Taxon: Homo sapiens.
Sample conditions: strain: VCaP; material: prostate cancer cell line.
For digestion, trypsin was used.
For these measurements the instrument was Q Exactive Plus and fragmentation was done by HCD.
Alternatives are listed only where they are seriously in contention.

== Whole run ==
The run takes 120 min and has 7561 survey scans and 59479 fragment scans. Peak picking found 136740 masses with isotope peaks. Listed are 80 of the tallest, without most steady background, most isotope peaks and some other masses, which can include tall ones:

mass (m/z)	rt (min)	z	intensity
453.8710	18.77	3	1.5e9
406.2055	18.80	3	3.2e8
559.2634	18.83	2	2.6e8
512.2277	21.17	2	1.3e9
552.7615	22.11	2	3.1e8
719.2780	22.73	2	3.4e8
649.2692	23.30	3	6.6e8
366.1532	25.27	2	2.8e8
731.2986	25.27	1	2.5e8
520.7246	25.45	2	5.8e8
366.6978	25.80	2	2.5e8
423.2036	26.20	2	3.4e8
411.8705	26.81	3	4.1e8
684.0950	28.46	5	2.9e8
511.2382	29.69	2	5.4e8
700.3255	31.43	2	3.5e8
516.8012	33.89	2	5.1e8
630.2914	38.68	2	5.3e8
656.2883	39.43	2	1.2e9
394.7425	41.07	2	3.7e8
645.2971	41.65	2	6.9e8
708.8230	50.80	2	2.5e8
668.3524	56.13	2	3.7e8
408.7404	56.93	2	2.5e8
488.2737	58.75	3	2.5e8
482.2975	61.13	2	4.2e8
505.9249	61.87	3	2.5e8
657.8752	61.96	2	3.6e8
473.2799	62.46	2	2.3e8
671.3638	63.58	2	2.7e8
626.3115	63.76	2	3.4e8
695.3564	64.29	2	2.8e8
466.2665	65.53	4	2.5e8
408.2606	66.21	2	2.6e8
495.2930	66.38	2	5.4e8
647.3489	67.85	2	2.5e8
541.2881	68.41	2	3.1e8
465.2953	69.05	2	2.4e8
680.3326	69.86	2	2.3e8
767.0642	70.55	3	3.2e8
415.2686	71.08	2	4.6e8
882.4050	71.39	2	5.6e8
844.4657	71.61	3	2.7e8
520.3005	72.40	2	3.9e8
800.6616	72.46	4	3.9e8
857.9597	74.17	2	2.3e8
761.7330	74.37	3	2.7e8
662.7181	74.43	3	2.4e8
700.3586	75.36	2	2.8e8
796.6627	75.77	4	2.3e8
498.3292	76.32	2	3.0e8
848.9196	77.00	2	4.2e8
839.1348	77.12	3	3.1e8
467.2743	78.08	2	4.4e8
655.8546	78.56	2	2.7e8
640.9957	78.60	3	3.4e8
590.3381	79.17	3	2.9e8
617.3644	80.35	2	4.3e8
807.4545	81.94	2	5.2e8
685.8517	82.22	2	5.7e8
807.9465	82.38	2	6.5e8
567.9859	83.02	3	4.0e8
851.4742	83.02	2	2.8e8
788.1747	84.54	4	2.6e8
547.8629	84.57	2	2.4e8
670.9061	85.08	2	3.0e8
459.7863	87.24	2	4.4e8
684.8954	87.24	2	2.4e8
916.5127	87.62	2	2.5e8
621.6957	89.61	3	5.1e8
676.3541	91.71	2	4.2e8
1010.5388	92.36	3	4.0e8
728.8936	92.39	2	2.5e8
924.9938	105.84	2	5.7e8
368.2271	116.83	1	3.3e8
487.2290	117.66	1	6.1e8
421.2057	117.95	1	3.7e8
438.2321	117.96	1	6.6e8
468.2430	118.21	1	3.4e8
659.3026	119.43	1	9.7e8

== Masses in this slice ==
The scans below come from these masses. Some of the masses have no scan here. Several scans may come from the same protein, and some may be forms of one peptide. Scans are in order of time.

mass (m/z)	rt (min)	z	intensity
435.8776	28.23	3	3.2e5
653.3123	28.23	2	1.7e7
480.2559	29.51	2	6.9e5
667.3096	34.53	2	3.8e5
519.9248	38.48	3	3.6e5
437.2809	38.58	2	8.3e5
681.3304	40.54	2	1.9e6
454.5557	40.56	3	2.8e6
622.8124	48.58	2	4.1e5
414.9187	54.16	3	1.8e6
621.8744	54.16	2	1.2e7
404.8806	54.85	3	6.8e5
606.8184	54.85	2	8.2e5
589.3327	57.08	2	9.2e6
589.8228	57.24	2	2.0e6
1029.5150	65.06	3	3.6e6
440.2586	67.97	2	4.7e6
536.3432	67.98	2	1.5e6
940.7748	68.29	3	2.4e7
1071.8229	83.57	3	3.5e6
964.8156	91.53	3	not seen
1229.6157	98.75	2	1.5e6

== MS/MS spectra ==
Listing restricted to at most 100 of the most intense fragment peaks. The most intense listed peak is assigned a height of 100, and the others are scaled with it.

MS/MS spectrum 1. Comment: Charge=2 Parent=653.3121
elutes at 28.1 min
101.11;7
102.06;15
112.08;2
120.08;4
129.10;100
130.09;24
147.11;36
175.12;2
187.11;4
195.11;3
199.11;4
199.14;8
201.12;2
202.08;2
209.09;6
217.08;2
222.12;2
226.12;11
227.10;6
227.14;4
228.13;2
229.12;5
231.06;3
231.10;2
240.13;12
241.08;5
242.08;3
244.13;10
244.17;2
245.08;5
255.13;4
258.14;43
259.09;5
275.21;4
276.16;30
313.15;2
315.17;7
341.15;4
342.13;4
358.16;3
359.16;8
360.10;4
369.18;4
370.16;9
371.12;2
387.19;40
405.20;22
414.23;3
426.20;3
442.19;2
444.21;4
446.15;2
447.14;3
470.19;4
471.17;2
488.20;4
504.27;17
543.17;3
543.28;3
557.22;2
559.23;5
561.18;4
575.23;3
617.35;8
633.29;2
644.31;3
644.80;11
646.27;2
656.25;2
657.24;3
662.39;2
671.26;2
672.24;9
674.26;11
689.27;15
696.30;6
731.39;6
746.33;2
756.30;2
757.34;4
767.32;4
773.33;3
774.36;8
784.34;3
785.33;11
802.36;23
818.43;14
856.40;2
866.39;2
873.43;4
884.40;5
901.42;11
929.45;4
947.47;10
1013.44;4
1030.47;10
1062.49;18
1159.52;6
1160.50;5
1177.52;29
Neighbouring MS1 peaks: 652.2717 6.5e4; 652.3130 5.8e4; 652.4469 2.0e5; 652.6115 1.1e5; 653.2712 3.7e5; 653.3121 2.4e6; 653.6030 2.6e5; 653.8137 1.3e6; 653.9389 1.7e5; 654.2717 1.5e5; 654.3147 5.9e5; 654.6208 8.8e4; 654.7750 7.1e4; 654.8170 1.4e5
Peak labels: 147.11 y1 +K, 276.16 y2 +E, 405.20 y3 +E, 504.27 y4 +V, 617.35 y5 +L, 731.39 y6 +N, 818.43 y7 +S, 947.47 y8 +E, 1062.49 y9 +D, 1177.52 y10 +D, 244.13 b2 +KD, 359.16 b3 +D, 488.20 b4 +E, 575.23 b5 +S, 689.27 b6 +N, 802.36 b7 +L, 901.42 b8 +V, 1030.47 b9 +E, 1159.52 b10 +E, 129.10 y1-H2O, 130.09 y1-NH3, 258.14 y2-H2O, 387.19 y3-H2O, 929.45 y8-H2O, 1160.50 y10-NH3, 226.12 b2-H2O, 227.10 b2-NH3, 341.15 b3-H2O, 342.13 b3-NH3, 470.19 b4-H2O, 471.17 b4-NH3, 557.22 b5-H2O, 671.26 b6-H2O, 672.24 b6-NH3, 784.34 b7-H2O, 785.33 b7-NH3, 884.40 b8-NH3, 1013.44 b9-NH3, 101.11 a1, 774.36 a7, 873.43 a8, 644.80 parent-NH3++, 201.12 VE-CO internal, 202.08 SN internal, 217.08 ES internal, 228.13 NL internal, 229.12 VE internal, 231.06 DD internal, 231.10 EE-CO internal, 241.08 EE-H2O internal, 245.08 DE internal, 259.09 EE internal, 315.17 SNL internal, 358.16 VEE internal, 360.10 DDE internal, 414.23 SNLV internal, 444.21 ESNL internal, 446.15 DESN internal, 447.14 DDES internal, 102.06 immonium E
Proposed peptide: KDDESNLVEEK (99%)
From: Kinesin light chain 1 (KLC1, Q07866)

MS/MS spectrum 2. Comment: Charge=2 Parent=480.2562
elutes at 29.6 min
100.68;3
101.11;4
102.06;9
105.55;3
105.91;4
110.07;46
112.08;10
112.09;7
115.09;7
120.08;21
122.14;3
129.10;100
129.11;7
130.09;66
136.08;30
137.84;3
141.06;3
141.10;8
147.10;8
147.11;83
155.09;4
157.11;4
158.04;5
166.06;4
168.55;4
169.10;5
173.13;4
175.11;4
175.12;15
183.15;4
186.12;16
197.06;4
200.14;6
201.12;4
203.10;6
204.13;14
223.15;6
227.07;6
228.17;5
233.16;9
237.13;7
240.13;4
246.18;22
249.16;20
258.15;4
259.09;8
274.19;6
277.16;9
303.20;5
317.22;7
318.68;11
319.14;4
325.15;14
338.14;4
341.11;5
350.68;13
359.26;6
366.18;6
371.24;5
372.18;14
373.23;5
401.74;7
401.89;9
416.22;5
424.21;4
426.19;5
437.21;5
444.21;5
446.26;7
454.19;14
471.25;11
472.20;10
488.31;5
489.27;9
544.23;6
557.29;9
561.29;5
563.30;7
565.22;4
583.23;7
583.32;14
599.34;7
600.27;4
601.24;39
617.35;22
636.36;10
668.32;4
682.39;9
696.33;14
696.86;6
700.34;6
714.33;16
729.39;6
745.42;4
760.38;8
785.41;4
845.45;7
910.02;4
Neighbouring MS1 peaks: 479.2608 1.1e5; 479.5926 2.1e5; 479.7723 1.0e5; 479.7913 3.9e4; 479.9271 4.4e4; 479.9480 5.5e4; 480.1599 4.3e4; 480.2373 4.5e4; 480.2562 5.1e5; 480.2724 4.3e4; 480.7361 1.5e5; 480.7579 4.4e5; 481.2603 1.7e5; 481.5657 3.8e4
Peak labels: 147.11 y1 +K, 246.18 y2 +V, 359.26 y3 +I, 488.31 y4 +E, 617.35 y5 +E, 373.23 y6++ +K, 401.74 y7++ +G, 158.04 b1 +(fo)-E, 472.20 b4 +GKE, 601.24 b5 +E, 714.33 b6 +I, 129.10 y1-H2O, 130.09 y1-NH3, 228.17 y2-H2O, 599.34 y5-H2O, 197.06 b2-H2O, 325.15 b3-H2O, 454.19 b4-H2O, 583.23 b5-H2O, 696.33 b6-H2O, 471.25 parent-H2O++, 372.18 EEI internal, 101.11 immonium K, 102.06 immonium E
Proposed peptide: (fo)-EGKEEIVK (90%)
From: Acetoacetyl-CoA synthetase (AACS, Q86V21)

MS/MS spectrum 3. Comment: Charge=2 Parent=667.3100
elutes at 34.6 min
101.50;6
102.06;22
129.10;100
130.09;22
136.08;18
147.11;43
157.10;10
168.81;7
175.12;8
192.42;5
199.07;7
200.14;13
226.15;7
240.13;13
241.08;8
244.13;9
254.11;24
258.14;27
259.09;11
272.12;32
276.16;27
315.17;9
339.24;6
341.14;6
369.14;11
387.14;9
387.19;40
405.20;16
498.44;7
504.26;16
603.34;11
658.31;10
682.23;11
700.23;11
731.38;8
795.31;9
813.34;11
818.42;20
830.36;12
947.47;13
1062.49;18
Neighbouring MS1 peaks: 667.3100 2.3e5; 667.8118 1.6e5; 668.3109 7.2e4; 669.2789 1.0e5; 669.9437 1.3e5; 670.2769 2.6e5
Compared with scan 1, the neutral mass is about 28.00 Da heavier. Recurring here: that scan's y1, y2, y3, y4, y6, y7, y8 and y9. Moved by the same mass: that scan's b2 to 272.12, b3 to 387.14, b7 to 830.36.
Peak labels: 147.11 y1 +K, 276.16 y2 +E, 405.20 y3 +E, 504.26 y4 +V, 731.38 y6 +NL, 818.42 y7 +S, 947.47 y8 +E, 1062.49 y9 +D, 157.10 b1 +(fo)-K, 272.12 b2 +D, 387.14 b3 +D, 830.36 b7, 130.09 y1-NH3, 258.14 y2-H2O, 387.19 y3-H2O, 254.11 b2-H2O, 369.14 b3-H2O, 700.23 b6-NH3, 129.10 a1, 244.13 a2, 658.31 parent-H2O++, 241.08 EE-H2O internal, 259.09 EE internal, 315.17 SNL internal, 102.06 immonium E
Proposed peptide: (fo)-KDDESNLVEEK (90%)
From: Kinesin light chain 1 (KLC1, Q07866)

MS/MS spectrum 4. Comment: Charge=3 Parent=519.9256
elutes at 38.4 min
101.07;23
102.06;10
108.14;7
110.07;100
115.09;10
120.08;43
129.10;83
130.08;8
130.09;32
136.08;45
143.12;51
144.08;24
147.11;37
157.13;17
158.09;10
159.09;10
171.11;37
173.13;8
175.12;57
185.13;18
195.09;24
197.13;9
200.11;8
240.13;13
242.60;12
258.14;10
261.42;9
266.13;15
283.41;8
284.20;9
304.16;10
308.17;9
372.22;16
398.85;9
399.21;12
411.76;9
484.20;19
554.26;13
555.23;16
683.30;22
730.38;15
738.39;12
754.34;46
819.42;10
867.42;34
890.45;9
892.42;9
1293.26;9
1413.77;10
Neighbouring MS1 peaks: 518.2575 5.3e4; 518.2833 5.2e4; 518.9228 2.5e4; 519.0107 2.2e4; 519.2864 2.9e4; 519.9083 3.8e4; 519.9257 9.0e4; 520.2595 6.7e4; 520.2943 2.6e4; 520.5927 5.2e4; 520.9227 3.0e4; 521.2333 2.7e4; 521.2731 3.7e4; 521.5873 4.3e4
Peak labels: 147.11 y1 +K, 372.22 y3 +PQ, 819.42 y6 +YFH, 890.45 y7 +A, 266.13 b2 +HQ, 484.20 b4 +AM(ox), 242.60 b4++, 555.23 b5 +A, 129.10 y1-H2O, 130.09 y1-NH3, 258.14 y2-NH3, 101.07 immonium Q, 110.07 immonium H, 120.08 immonium F, 136.08 immonium Y
Proposed peptide: HQAM(ox)AIAYFHPQK (99%)
From: tRNA (uracil-5-)-methyltransferase homolog A (TRMT2A, Q8IZ69)

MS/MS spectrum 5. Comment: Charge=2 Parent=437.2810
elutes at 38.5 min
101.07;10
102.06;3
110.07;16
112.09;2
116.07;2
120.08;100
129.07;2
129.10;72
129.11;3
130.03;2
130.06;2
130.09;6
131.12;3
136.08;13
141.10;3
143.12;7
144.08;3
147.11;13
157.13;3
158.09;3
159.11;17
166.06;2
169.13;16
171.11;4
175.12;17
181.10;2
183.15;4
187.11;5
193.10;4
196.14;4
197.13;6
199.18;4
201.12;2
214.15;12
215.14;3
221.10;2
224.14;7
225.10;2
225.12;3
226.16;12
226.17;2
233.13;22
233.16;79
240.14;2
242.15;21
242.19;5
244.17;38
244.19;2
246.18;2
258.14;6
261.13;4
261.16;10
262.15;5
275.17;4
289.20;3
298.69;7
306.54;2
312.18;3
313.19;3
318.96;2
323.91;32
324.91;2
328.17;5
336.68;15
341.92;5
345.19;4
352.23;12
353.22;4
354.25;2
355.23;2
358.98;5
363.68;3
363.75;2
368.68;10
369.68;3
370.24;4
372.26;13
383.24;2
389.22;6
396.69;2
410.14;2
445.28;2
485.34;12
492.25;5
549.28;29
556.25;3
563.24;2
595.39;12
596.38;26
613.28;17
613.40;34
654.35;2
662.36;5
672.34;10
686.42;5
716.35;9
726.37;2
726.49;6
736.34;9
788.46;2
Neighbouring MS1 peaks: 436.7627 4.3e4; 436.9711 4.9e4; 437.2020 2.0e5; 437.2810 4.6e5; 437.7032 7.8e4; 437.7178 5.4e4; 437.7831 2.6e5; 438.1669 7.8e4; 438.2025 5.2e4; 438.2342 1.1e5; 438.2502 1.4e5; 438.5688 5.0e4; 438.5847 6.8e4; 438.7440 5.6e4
Peak labels: 147.11 y1 +K, 244.17 y2 +P, 372.26 y3 +K, 485.34 y4 +L, 613.40 y5 +Q, 726.49 y6 +I, 363.75 y6++, 261.16 b2 +FI, 389.22 b3 +Q, 129.10 y1-H2O, 130.09 y1-NH3, 226.16 y2-H2O, 354.25 y3-H2O, 355.23 y3-NH3, 596.38 y5-NH3, 298.69 y5-NH3++, 233.16 a2, 370.24 QLK internal, 101.07 immonium Q, 120.08 immonium F
Proposed peptide: FIQLKPK (99%)
From: Transmembrane protein 150C (TMEM150C, B9EJG8)

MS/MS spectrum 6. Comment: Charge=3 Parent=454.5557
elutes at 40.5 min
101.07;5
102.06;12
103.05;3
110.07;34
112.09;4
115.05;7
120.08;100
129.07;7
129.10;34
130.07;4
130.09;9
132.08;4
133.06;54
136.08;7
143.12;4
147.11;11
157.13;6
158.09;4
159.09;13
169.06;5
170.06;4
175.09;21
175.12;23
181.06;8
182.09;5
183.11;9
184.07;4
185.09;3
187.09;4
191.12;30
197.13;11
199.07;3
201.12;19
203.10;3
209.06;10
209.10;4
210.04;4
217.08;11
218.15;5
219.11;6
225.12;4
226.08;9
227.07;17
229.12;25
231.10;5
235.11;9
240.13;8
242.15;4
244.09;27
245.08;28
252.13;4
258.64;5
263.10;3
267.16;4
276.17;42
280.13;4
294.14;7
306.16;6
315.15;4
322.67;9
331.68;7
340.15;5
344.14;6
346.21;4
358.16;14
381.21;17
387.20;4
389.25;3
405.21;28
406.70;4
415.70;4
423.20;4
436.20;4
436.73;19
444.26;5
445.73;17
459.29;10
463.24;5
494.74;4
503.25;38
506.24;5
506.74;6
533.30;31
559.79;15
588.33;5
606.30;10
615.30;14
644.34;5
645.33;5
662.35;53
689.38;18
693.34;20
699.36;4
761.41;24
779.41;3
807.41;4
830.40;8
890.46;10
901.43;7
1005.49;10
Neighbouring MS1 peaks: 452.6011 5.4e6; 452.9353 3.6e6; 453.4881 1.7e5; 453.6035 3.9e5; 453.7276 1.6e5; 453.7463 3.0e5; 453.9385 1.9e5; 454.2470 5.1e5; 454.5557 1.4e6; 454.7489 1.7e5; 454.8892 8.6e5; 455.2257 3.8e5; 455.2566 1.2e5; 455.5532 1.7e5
Peak labels: 175.12 y1 +R, 276.17 y2 +T, 405.21 y3 +E, 533.30 y4 +K, 267.16 y4++, 662.35 y5 +E, 331.68 y5++, 761.41 y6 +V, 381.21 y6++, 890.46 y7 +E, 445.73 y7++, 1005.49 y8 +D, 503.25 y8++, 559.79 y9++ +L, 244.09 b2 +DQ, 158.09 y1-NH3, 387.20 y3-H2O, 258.64 y4-NH3++, 644.34 y5-H2O, 322.67 y5-H2O++, 436.73 y7-H2O++, 494.74 y8-NH3++, 615.30 y10-NH3++, 226.08 b2-H2O, 227.07 b2-NH3, 340.15 b3-NH3, 344.14 DEV internal, 358.16 LDE internal, 101.07 immonium Q, 102.06 immonium E, 112.09 immonium R-NH3
Proposed peptide: DQLDEVEKETR (99%)
From: Intersectin-1 (ITSN1, Q15811)

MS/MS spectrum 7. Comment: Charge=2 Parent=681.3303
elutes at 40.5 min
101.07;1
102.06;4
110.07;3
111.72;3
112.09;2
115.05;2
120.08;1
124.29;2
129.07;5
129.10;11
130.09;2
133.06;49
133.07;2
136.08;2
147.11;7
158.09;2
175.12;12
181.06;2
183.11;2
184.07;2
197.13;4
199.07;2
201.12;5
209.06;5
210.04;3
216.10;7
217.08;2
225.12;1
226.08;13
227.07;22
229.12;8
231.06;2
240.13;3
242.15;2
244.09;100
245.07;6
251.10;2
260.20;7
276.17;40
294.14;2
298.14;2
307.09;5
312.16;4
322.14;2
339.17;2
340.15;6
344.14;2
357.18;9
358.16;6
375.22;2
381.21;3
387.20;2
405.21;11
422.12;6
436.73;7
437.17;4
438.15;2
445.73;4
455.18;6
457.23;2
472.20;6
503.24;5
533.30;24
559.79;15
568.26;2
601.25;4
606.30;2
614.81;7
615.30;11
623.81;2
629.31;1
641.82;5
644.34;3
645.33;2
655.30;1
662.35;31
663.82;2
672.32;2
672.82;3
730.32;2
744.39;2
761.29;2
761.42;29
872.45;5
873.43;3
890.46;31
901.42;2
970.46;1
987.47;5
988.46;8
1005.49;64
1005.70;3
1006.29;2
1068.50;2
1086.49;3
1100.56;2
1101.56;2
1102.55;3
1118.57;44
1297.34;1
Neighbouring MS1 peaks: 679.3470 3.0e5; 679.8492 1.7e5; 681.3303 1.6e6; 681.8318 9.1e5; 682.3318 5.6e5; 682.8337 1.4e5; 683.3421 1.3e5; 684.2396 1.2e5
The same neutral mass as scan 6, at another charge and at about the same time. Shared peaks include scan 6's y5, y6, y6++, y7, y7++, y8, y8++ and y9++.
Peak labels: 175.12 y1 +R, 276.17 y2 +T, 405.21 y3 +E, 533.30 y4 +K, 662.35 y5 +E, 761.42 y6 +V, 381.21 y6++, 890.46 y7 +E, 445.73 y7++, 1005.49 y8 +D, 503.24 y8++, 1118.57 y9 +L, 559.79 y9++, 623.81 y10++ +Q, 244.09 b2 +DQ, 357.18 b3 +L, 472.20 b4 +D, 601.25 b5 +E, 1086.49 b9, 158.09 y1-NH3, 387.20 y3-H2O, 644.34 y5-H2O, 744.39 y6-NH3, 872.45 y7-H2O, 873.43 y7-NH3, 436.73 y7-H2O++, 987.47 y8-H2O, 988.46 y8-NH3, 1100.56 y9-H2O, 614.81 y10-H2O++, 615.30 y10-NH3++, 226.08 b2-H2O, 227.07 b2-NH3, 339.17 b3-H2O, 340.15 b3-NH3, 455.18 b4-NH3, 216.10 a2, 672.32 parent-H2O++, 672.82 parent-NH3++, 201.12 LD-CO internal, 229.12 LD internal, 242.15 QL internal, 358.16 LDE internal, 457.23 LDEV internal, 101.07 immonium Q, 102.06 immonium E, 112.09 immonium R-NH3, 1101.56 y9-H2O isotope, 1102.55 y9-H2O 2nd isotope
Proposed peptide: DQLDEVEKETR (99%)
From: Intersectin-1 (ITSN1, Q15811)

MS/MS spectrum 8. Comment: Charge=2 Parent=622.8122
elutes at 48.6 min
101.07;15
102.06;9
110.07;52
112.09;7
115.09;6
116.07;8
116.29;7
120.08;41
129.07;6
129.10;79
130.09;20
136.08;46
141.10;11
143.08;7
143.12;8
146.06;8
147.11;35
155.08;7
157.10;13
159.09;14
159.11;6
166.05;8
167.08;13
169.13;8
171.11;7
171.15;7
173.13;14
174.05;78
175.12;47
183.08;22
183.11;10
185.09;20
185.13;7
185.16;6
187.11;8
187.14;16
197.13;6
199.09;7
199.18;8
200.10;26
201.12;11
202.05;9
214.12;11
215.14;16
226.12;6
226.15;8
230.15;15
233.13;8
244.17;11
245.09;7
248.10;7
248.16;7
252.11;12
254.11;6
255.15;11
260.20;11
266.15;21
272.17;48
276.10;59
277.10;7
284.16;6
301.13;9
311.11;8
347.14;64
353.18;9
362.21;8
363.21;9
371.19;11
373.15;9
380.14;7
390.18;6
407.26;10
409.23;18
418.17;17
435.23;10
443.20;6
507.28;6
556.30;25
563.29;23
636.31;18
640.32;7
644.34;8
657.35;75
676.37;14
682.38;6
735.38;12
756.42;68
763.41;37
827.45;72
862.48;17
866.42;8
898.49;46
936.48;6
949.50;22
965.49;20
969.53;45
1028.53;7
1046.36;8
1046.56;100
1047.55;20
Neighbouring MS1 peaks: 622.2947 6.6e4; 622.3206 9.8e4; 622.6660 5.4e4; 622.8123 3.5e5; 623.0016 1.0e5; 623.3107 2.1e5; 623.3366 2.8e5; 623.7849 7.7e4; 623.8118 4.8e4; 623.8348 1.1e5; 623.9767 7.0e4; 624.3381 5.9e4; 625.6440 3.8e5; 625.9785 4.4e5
Peak labels: 175.12 y1 +R, 272.17 y2 +P, 409.23 y3 +H, 556.30 y4 +F, 657.35 y5 +T, 756.42 y6 +V, 827.45 y7 +A, 898.49 y8 +A, 969.53 y9 +A, 276.10 b2 +GW(diox), 347.14 b3 +A, 418.17 b4 +A, 255.15 y2-NH3, 640.32 y5-NH3, 248.10 a2, 390.18 a4, 214.12 AAA internal, 110.07 immonium H, 112.09 immonium R-NH3, 120.08 immonium F, 159.09 immonium W
Proposed peptide: GW(diox)AAAVTFHPR (90%)
From: Phosphoribosylformylglycinamidine synthase (PFAS, O15067)

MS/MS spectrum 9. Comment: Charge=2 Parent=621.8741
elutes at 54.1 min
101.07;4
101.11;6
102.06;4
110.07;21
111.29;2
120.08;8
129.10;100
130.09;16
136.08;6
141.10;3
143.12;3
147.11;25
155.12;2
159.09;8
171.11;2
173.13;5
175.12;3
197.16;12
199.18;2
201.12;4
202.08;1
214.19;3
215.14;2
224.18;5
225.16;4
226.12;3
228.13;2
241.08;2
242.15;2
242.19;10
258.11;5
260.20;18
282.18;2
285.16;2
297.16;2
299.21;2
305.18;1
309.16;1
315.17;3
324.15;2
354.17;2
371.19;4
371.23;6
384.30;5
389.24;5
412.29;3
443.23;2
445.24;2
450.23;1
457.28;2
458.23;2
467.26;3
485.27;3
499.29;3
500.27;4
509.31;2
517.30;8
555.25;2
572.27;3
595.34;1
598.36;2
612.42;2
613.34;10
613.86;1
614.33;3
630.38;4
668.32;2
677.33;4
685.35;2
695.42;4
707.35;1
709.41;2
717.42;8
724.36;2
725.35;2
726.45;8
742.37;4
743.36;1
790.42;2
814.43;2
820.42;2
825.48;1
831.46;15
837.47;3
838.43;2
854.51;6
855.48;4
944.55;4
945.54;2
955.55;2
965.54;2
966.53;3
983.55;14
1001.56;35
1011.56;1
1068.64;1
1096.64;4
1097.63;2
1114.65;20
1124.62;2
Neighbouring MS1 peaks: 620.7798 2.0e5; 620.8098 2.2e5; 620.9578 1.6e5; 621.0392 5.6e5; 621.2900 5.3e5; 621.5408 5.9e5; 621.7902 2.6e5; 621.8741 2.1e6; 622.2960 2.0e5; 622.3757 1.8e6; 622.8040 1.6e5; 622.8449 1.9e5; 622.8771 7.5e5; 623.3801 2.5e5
Peak labels: 147.11 y1 +K, 260.20 y2 +L, 389.24 y3 +E, 517.30 y4 +Q, 630.38 y5 +L, 717.42 y6 +S, 831.46 y7 +N, 1001.56 y9 +GI, 1114.65 y10 +L, 242.19 b2 +KL, 299.21 b3 +G, 412.29 b4 +I, 726.45 b7 +NSL, 854.51 b8 +Q, 983.55 b9 +E, 1096.64 b10 +L, 129.10 y1-H2O, 130.09 y1-NH3, 371.23 y3-H2O, 499.29 y4-H2O, 500.27 y4-NH3, 814.43 y7-NH3, 1097.63 y10-NH3, 224.18 b2-H2O, 225.16 b2-NH3, 282.18 b3-NH3, 509.31 b5-NH3, 965.54 b9-H2O, 966.53 b9-NH3, 101.11 a1, 214.19 a2, 384.30 a4, 955.55 a9, 1068.64 a10, 143.12 LG-CO internal, 171.11 LG internal, 173.13 SL-CO internal, 201.12 SL internal, 202.08 NS internal, 228.13 IN internal, 242.15 LQ internal, 258.11 QE internal, 285.16 GIN internal, 297.16 INS-H2O internal, 315.17 INS internal, 443.23 NSLQ internal, 458.23 SLQE internal, 101.07 immonium Q, 102.06 immonium E
Proposed peptide: KLGINSLQELK (99%)
From: Tumor protein D52 (TPD52, P55327)

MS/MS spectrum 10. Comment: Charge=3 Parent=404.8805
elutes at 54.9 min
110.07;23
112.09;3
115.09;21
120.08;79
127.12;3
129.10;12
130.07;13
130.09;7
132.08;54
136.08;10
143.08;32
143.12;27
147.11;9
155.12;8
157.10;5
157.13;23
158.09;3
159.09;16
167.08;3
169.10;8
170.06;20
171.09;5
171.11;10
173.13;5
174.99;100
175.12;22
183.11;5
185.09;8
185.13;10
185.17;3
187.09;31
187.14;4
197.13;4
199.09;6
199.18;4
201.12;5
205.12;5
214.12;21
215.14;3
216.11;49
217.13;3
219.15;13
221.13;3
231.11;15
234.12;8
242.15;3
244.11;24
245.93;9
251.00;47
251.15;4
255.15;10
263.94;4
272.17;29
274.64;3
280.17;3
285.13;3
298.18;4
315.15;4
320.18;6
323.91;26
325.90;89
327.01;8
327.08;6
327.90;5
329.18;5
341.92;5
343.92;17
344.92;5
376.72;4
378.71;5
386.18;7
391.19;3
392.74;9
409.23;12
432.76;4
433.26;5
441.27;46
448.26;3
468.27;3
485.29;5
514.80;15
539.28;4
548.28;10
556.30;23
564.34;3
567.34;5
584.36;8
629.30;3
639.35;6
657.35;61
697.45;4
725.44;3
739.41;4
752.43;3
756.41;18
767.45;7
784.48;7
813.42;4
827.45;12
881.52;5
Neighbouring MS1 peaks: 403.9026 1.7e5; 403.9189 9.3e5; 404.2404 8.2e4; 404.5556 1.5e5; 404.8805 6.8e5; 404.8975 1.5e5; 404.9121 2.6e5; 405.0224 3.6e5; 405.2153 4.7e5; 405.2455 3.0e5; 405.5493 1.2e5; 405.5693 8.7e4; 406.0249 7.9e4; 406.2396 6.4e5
Relative to scan 8, this peptide measures about 31.99 Da lighter. Recurring here: that scan's y1, y2, y3, y6 and y7. Shifted by that mass: scan 8's b2 to 244.11, b3 to 315.15, b4 to 386.18.
Peak labels: 175.12 y1 +R, 272.17 y2 +P, 409.23 y3 +H, 205.12 y3++, 329.18 y5++ +TF, 756.41 y6 +V, 378.71 y6++, 827.45 y7 +A, 244.11 b2 +GW, 315.15 b3 +A, 386.18 b4 +A, 158.09 y1-NH3, 255.15 y2-NH3, 216.11 a2, 214.12 AAA internal, 242.15 AAV internal, 110.07 immonium H, 112.09 immonium R-NH3, 120.08 immonium F, 159.09 immonium W
Proposed peptide: GWAAAVTFHPR (99%)
From: Phosphoribosylformylglycinamidine synthase (PFAS, O15067)

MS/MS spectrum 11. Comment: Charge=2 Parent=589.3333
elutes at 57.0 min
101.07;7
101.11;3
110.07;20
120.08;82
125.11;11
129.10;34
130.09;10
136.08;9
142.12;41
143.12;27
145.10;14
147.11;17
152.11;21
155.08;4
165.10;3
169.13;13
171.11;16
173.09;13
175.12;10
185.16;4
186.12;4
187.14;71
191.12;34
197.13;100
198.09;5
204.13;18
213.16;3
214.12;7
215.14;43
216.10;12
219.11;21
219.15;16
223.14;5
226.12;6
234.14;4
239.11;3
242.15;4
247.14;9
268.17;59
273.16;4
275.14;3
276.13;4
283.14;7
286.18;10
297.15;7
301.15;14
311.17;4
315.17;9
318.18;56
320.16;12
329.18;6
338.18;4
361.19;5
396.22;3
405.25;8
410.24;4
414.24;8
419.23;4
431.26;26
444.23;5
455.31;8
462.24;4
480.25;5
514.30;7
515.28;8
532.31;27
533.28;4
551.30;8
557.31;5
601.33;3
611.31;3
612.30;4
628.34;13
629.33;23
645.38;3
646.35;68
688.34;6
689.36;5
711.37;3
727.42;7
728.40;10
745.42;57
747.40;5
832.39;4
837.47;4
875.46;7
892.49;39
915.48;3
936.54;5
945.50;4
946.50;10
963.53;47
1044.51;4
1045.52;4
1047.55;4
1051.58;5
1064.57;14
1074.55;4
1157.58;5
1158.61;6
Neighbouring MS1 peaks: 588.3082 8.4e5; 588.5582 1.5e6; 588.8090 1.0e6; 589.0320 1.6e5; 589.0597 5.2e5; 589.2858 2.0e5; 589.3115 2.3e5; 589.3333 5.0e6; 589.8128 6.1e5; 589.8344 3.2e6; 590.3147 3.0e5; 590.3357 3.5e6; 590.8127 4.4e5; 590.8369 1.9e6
Peak labels: 147.11 y1 +K, 204.13 y2 +G, 318.18 y3 +N, 431.26 y4 +L, 745.42 y7 +VNT, 892.49 y8 +F, 963.53 y9 +A, 1064.57 y10 +T, 215.14 b2 +LT, 286.18 b3 +A, 532.31 b5 +FV, 646.35 b6 +N, 747.40 b7 +T, 129.10 y1-H2O, 130.09 y1-NH3, 186.12 y2-H2O, 301.15 y3-NH3, 414.24 y4-NH3, 515.28 y5-NH3, 315.17 y6-NH3++, 727.42 y7-H2O, 728.40 y7-NH3, 875.46 y8-NH3, 946.50 y9-NH3, 1047.55 y10-NH3, 197.13 b2-H2O, 268.17 b3-H2O, 514.30 b5-H2O, 628.34 b6-H2O, 629.33 b6-NH3, 187.14 a2, 145.10 TA-CO internal, 155.08 TA-H2O internal, 173.09 TA internal, 191.12 AF-CO internal, 198.09 NT-H2O internal, 214.12 VN internal, 216.10 NT internal, 219.11 AF internal, 219.15 FV-CO internal, 247.14 FV internal, 311.17 NTL-H2O internal, 320.16 TAF internal, 329.18 NTL internal, 361.19 FVN internal, 419.23 TAFV internal, 462.24 FVNT internal, 101.11 immonium K, 120.08 immonium F
Proposed peptide: LTAFVNTLNGK (99%)
From: Putative PIP5K1A and PSMD4-like protein (PIPSL, A2A3N6) (or a close relative)
Looks chimeric with: AVAFQNPQTHVIENLHAAAYR (4+, m/z 588.31): 171.11 b2, 175.12 y1, 242.15 b3, 338.18 y2, 480.25 y4, 551.30 y5, 915.48 y8

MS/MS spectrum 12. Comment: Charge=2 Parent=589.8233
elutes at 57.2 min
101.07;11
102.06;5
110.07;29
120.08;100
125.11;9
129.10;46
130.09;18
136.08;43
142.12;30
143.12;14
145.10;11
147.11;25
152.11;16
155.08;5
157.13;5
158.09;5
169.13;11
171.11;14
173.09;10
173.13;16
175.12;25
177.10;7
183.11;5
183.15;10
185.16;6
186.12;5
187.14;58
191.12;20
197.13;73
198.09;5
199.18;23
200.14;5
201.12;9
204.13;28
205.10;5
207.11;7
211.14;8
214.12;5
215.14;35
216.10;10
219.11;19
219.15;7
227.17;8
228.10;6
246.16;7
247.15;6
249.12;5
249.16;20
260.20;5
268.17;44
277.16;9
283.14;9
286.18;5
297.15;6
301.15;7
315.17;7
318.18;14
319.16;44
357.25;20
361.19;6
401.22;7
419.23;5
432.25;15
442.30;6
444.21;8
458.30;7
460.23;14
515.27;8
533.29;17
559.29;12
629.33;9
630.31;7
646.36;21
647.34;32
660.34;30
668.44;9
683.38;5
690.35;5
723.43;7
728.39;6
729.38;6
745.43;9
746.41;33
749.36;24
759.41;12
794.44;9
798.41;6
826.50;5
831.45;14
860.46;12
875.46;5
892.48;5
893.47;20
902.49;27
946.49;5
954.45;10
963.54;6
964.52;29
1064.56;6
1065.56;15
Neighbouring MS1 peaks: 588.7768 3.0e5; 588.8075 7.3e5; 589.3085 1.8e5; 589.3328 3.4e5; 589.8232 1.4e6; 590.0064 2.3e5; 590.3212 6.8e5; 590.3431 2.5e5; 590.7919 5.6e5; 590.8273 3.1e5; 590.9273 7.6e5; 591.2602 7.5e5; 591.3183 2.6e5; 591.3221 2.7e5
Compared with scan 11, the neutral mass is about 0.98 Da heavier. Shared peaks include that scan's b2, b3, b6, y1 and y2. Shifted by that mass: that scan's y3 to 319.16, y4 to 432.25, y7 to 746.41, y8 to 893.47, y9 to 964.52.
Peak labels: 147.11 y1 +K, 204.13 y2 +G, 319.16 y3 +N(deam), 432.25 y4 +L, 533.29 y5 +T, 647.34 y6 +N, 746.41 y7 +V, 893.47 y8 +F, 964.52 y9 +A, 1065.56 y10 +T, 215.14 b2 +LT, 286.18 b3 +A, 646.36 b6 +FVN, 129.10 y1-H2O, 130.09 y1-NH3, 186.12 y2-H2O, 301.15 y3-H2O, 630.31 y6-NH3, 315.17 y6-H2O++, 728.39 y7-H2O, 875.46 y8-H2O, 946.49 y9-H2O, 197.13 b2-H2O, 268.17 b3-H2O, 629.33 b6-NH3, 187.14 a2, 145.10 TA-CO internal, 155.08 TA-H2O internal, 173.09 TA internal, 191.12 AF-CO internal, 198.09 NT-H2O internal, 214.12 VN internal, 216.10 NT internal, 219.11 AF internal, 219.15 FV-CO internal, 247.15 FV internal, 318.18 AFV internal, 361.19 FVN internal, 419.23 TAFV internal, 120.08 immonium F
Proposed peptide: LTAFVNTLN(deam)GK (98%)
From: Putative PIP5K1A and PSMD4-like protein (PIPSL, A2A3N6) (or a close relative)

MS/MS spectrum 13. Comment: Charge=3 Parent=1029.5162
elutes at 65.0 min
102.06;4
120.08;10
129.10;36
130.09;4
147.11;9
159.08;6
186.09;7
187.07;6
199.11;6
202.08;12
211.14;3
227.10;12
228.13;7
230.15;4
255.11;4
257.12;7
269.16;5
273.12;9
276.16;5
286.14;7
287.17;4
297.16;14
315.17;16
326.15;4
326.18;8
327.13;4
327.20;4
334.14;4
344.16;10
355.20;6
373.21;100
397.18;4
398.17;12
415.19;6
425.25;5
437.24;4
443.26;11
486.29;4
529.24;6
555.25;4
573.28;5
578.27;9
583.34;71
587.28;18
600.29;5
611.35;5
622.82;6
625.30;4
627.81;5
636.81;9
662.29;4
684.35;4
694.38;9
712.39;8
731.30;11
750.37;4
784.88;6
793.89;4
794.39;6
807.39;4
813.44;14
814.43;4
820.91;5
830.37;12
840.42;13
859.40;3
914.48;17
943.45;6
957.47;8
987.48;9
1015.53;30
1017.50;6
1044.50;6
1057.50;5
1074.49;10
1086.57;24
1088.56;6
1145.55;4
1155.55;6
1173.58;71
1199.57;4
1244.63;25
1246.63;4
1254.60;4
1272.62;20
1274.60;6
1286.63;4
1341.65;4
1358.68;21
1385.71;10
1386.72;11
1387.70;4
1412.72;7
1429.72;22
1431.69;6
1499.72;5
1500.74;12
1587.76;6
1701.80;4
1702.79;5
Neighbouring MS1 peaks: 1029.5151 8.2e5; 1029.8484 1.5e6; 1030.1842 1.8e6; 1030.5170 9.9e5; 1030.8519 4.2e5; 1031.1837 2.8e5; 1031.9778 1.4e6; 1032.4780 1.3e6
Peak labels: 147.11 y1 +K, 276.16 y2 +E, 373.21 y3 +P, 486.29 y4 +L, 583.34 y5 +P, 712.39 y6 +E, 813.44 y7 +T, 914.48 y8 +T, 1015.53 y9 +T, 1086.57 y10 +A, 1173.58 y11 +S, 1244.63 y12 +A, 622.82 y12++, 1358.68 y13 +N, 1429.72 y14 +A, 1500.74 y15 +A, 1587.76 y16 +S, 794.39 y16++, 1701.80 y17 +N, 315.17 b4, 443.26 b5 +K, 611.35 b7 +PA, 840.42 b10 +GGD, 987.48 b11 +F, 1044.50 b12 +G, 587.28 b13++ +E, 1272.62 b14 +V, 636.81 b14++, 1385.71 b15 +L, 1499.72 b16 +N, 750.37 b16++, 793.89 b17++ +S, 957.47 b21++, 130.09 y1-NH3, 355.20 y3-H2O, 694.38 y6-H2O, 1341.65 y13-NH3, 1412.72 y14-NH3, 297.16 b4-H2O, 425.25 b5-H2O, 326.18 b8-NH3++, 1155.55 b13-H2O, 578.27 b13-H2O++, 1254.60 b14-H2O, 627.81 b14-H2O++, 684.35 b15-H2O++, 784.88 b17-H2O++, 820.91 b18-NH3++, 129.10 a2, 287.17 a4, 159.08 GT internal, 186.09 AN internal, 187.07 GE internal, 199.11 EP-CO internal, 202.08 NS internal, 211.14 PL internal, 227.10 EP internal, 228.13 LN internal, 230.15 TK internal, 255.11 NSA-H2O internal, 257.12 AAN internal, 273.12 NSA internal, 286.14 GEV internal, 327.20 TKP internal, 334.14 FGE internal, 344.16 NSAA internal, 398.17 PAGGD internal, 437.24 EPLP internal, 102.06 immonium E, 120.08 immonium F, 1386.72 b15 isotope
Proposed peptide: VGGTKPAGGDFGEVLNSAANASATTTEPLPEK (99%)
From: Tumor protein D52 (TPD52, P55327)

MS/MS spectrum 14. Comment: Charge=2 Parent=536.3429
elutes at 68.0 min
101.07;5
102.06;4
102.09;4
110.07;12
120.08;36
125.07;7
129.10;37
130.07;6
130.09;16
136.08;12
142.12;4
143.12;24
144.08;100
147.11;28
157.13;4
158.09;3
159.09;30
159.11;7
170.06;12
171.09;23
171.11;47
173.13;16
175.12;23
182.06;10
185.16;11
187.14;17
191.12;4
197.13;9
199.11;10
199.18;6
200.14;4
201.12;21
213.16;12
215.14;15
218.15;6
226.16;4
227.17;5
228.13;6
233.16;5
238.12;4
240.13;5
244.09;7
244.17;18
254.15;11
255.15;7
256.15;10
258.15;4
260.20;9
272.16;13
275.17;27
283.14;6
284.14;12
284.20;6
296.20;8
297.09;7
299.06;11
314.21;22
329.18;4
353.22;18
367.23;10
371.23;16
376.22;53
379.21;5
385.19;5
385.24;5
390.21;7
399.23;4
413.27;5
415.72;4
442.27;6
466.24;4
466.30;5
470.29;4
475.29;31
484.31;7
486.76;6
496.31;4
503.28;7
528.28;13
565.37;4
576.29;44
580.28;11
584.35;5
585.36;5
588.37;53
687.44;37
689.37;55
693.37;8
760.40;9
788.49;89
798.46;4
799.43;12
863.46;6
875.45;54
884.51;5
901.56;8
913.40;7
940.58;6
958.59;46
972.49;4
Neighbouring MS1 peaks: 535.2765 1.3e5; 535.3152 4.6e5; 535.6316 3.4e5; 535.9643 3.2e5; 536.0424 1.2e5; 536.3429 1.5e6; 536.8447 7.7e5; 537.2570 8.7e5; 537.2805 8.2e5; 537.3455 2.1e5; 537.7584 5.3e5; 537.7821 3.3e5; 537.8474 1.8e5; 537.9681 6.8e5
Peak labels: 147.11 y1 +K, 218.15 y2 +A, 275.17 y3 +G, 376.22 y4 +T, 475.29 y5 +V, 588.37 y6 +L, 687.44 y7 +V, 788.49 y8 +T, 901.56 y9 +I, 958.59 y10 +G, 171.11 b2 +IG, 284.20 b3 +I, 385.24 b4 +T, 484.31 b5 +V, 129.10 y1-H2O, 130.09 y1-NH3, 200.14 y2-H2O, 201.12 y2-NH3, 258.15 y3-NH3, 940.58 y10-H2O, 367.23 b4-H2O, 466.30 b5-H2O, 143.12 a2, 254.15 GIT-H2O internal, 272.16 GIT internal, 296.20 ITV-H2O internal, 314.21 ITV internal, 329.18 VTGA internal, 371.23 GITV internal, 413.27 TVLV internal
Proposed peptide: IGITVLVTGAK (99%)
From: Acetoacetyl-CoA synthetase (AACS, Q86V21)
Looks chimeric with: RIEELTGLLNQYR (3+, m/z 535.63): 175.12 y1, 399.23 b3, 466.24 y3, 528.28 b4, 580.28 y4, 693.37 y5, 799.43 b7

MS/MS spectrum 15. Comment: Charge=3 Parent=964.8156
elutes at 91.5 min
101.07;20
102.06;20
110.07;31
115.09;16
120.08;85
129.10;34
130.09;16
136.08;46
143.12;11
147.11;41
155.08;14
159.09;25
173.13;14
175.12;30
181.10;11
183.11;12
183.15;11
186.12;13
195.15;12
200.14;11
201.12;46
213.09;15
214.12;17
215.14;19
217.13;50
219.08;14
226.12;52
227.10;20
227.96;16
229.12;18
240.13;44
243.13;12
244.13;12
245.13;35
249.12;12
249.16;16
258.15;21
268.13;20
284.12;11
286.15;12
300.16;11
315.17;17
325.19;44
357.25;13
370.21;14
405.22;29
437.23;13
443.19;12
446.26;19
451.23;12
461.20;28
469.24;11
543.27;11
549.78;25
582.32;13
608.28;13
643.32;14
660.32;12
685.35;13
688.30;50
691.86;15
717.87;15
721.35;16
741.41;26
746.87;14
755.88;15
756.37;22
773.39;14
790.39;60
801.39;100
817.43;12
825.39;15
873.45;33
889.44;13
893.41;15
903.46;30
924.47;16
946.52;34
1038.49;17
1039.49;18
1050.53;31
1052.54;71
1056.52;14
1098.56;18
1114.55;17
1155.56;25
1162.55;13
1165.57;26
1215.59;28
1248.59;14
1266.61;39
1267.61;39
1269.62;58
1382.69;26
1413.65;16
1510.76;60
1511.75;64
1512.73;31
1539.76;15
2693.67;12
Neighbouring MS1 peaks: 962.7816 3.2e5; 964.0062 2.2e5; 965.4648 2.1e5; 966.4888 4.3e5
Peak labels: 147.11 y1 +K, 446.26 y4 +GLE, 790.39 y7 +SQE, 903.46 y8 +L, 1050.53 y9 +F, 1165.57 y10 +D, 1266.61 y11 +T, 1510.76 y13 +PF, 755.88 y13++, 268.13 b3 +D(-h2o)GI, 688.30 b7, 801.39 b8 +I, 1056.52 b11 +PGT, 1155.56 b12 +V, 1269.62 b13 +N, 1382.69 b14 +I, 691.86 b14++, 129.10 y1-H2O, 130.09 y1-NH3, 258.15 y2-H2O, 685.35 y6-H2O, 1248.59 y11-H2O, 746.87 y13-H2O++, 1038.49 b11-H2O, 1215.59 b23-NH3++, 240.13 a3, 773.39 a8, 284.12 EPG internal, 300.16 GIE internal, 315.17 TVN internal, 325.19 NIP internal, 405.22 PGHI internal, 461.20 PFTD internal, 469.24 PGTVN internal, 582.32 PGTVNI internal, 721.35 PFTDFL internal, 101.07 immonium Q, 102.06 immonium E, 110.07 immonium H, 120.08 immonium F, 1039.49 b11-H2O isotope, 1267.61 y11 isotope
Proposed peptide: D(-h2o)GIEPGHIPGTVNIPFTDFLSQEGLEK (85%)
From: 3-mercaptopyruvate sulfurtransferase (MPST, P25325)

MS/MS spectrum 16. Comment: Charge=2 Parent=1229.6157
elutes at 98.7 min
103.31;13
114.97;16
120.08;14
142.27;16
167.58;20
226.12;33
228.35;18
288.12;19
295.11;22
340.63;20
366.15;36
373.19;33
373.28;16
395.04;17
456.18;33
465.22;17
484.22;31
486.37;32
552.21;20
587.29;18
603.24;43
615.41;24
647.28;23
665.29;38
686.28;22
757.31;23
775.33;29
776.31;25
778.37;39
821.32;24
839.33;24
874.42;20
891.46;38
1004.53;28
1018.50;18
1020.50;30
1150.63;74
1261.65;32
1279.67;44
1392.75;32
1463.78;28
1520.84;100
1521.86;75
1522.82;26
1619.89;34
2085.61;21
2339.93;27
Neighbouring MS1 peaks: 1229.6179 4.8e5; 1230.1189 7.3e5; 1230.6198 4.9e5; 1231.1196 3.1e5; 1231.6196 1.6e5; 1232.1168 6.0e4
Peak labels: 373.28 y3 +LIK, 486.37 y4 +L, 615.41 y5 +E, 1150.63 y9, 1279.67 y10 +E, 1392.75 y11 +I, 1520.84 y13 +GA, 1619.89 y14 +V, 288.12 b3 +TAD, 839.33 b8, 456.18 b5-H2O, 603.24 b6-H2O, 821.32 b8-H2O, 366.15 FM(ox)A internal, 373.19 PQF internal, 665.29 PQFYE internal, 120.08 immonium F
Proposed peptide: TADGEFM(ox)AVGAIEPQFYELLIK (90%)
From: Alpha-methylacyl-CoA racemase (AMACR, Q9UHK6)

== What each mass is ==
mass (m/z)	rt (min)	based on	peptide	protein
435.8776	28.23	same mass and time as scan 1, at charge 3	KDDESNLVEEK	KLC1
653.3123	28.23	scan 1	KDDESNLVEEK	KLC1
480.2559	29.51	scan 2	(fo)-EGKEEIVK	AACS
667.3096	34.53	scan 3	(fo)-KDDESNLVEEK	KLC1
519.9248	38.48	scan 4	HQAM(ox)AIAYFHPQK	TRMT2A
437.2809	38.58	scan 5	FIQLKPK	TMEM150C
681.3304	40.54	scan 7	DQLDEVEKETR	ITSN1
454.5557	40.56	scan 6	DQLDEVEKETR	ITSN1
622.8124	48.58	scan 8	GW(diox)AAAVTFHPR	PFAS
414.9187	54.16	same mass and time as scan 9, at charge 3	KLGINSLQELK	TPD52
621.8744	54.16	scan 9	KLGINSLQELK	TPD52
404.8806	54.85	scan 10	GWAAAVTFHPR	PFAS
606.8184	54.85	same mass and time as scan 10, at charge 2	GWAAAVTFHPR	PFAS
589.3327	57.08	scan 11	LTAFVNTLNGK	PIPSL (or a close relative)
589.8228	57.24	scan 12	LTAFVNTLN(deam)GK	PIPSL (or a close relative)
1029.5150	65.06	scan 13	VGGTKPAGGDFGEVLNSAANASATTTEPLPEK	TPD52
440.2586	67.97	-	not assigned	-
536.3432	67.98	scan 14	IGITVLVTGAK	AACS
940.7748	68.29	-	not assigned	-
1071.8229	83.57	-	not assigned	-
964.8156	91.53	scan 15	D(-h2o)GIEPGHIPGTVNIPFTDFLSQEGLEK	MPST
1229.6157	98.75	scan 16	TADGEFM(ox)AVGAIEPQFYELLIK	AMACR

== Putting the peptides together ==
- Scans 2 and 14: 2 peptides of Acetoacetyl-CoA synthetase (AACS, Q86V21). These scans cover residues 121-128 and 373-383 of its 672 residues.
- Scans 9 and 13: 2 peptides of Tumor protein D52 (TPD52, P55327). These scans cover residues 110-120 and 188-219 of its 224 residues.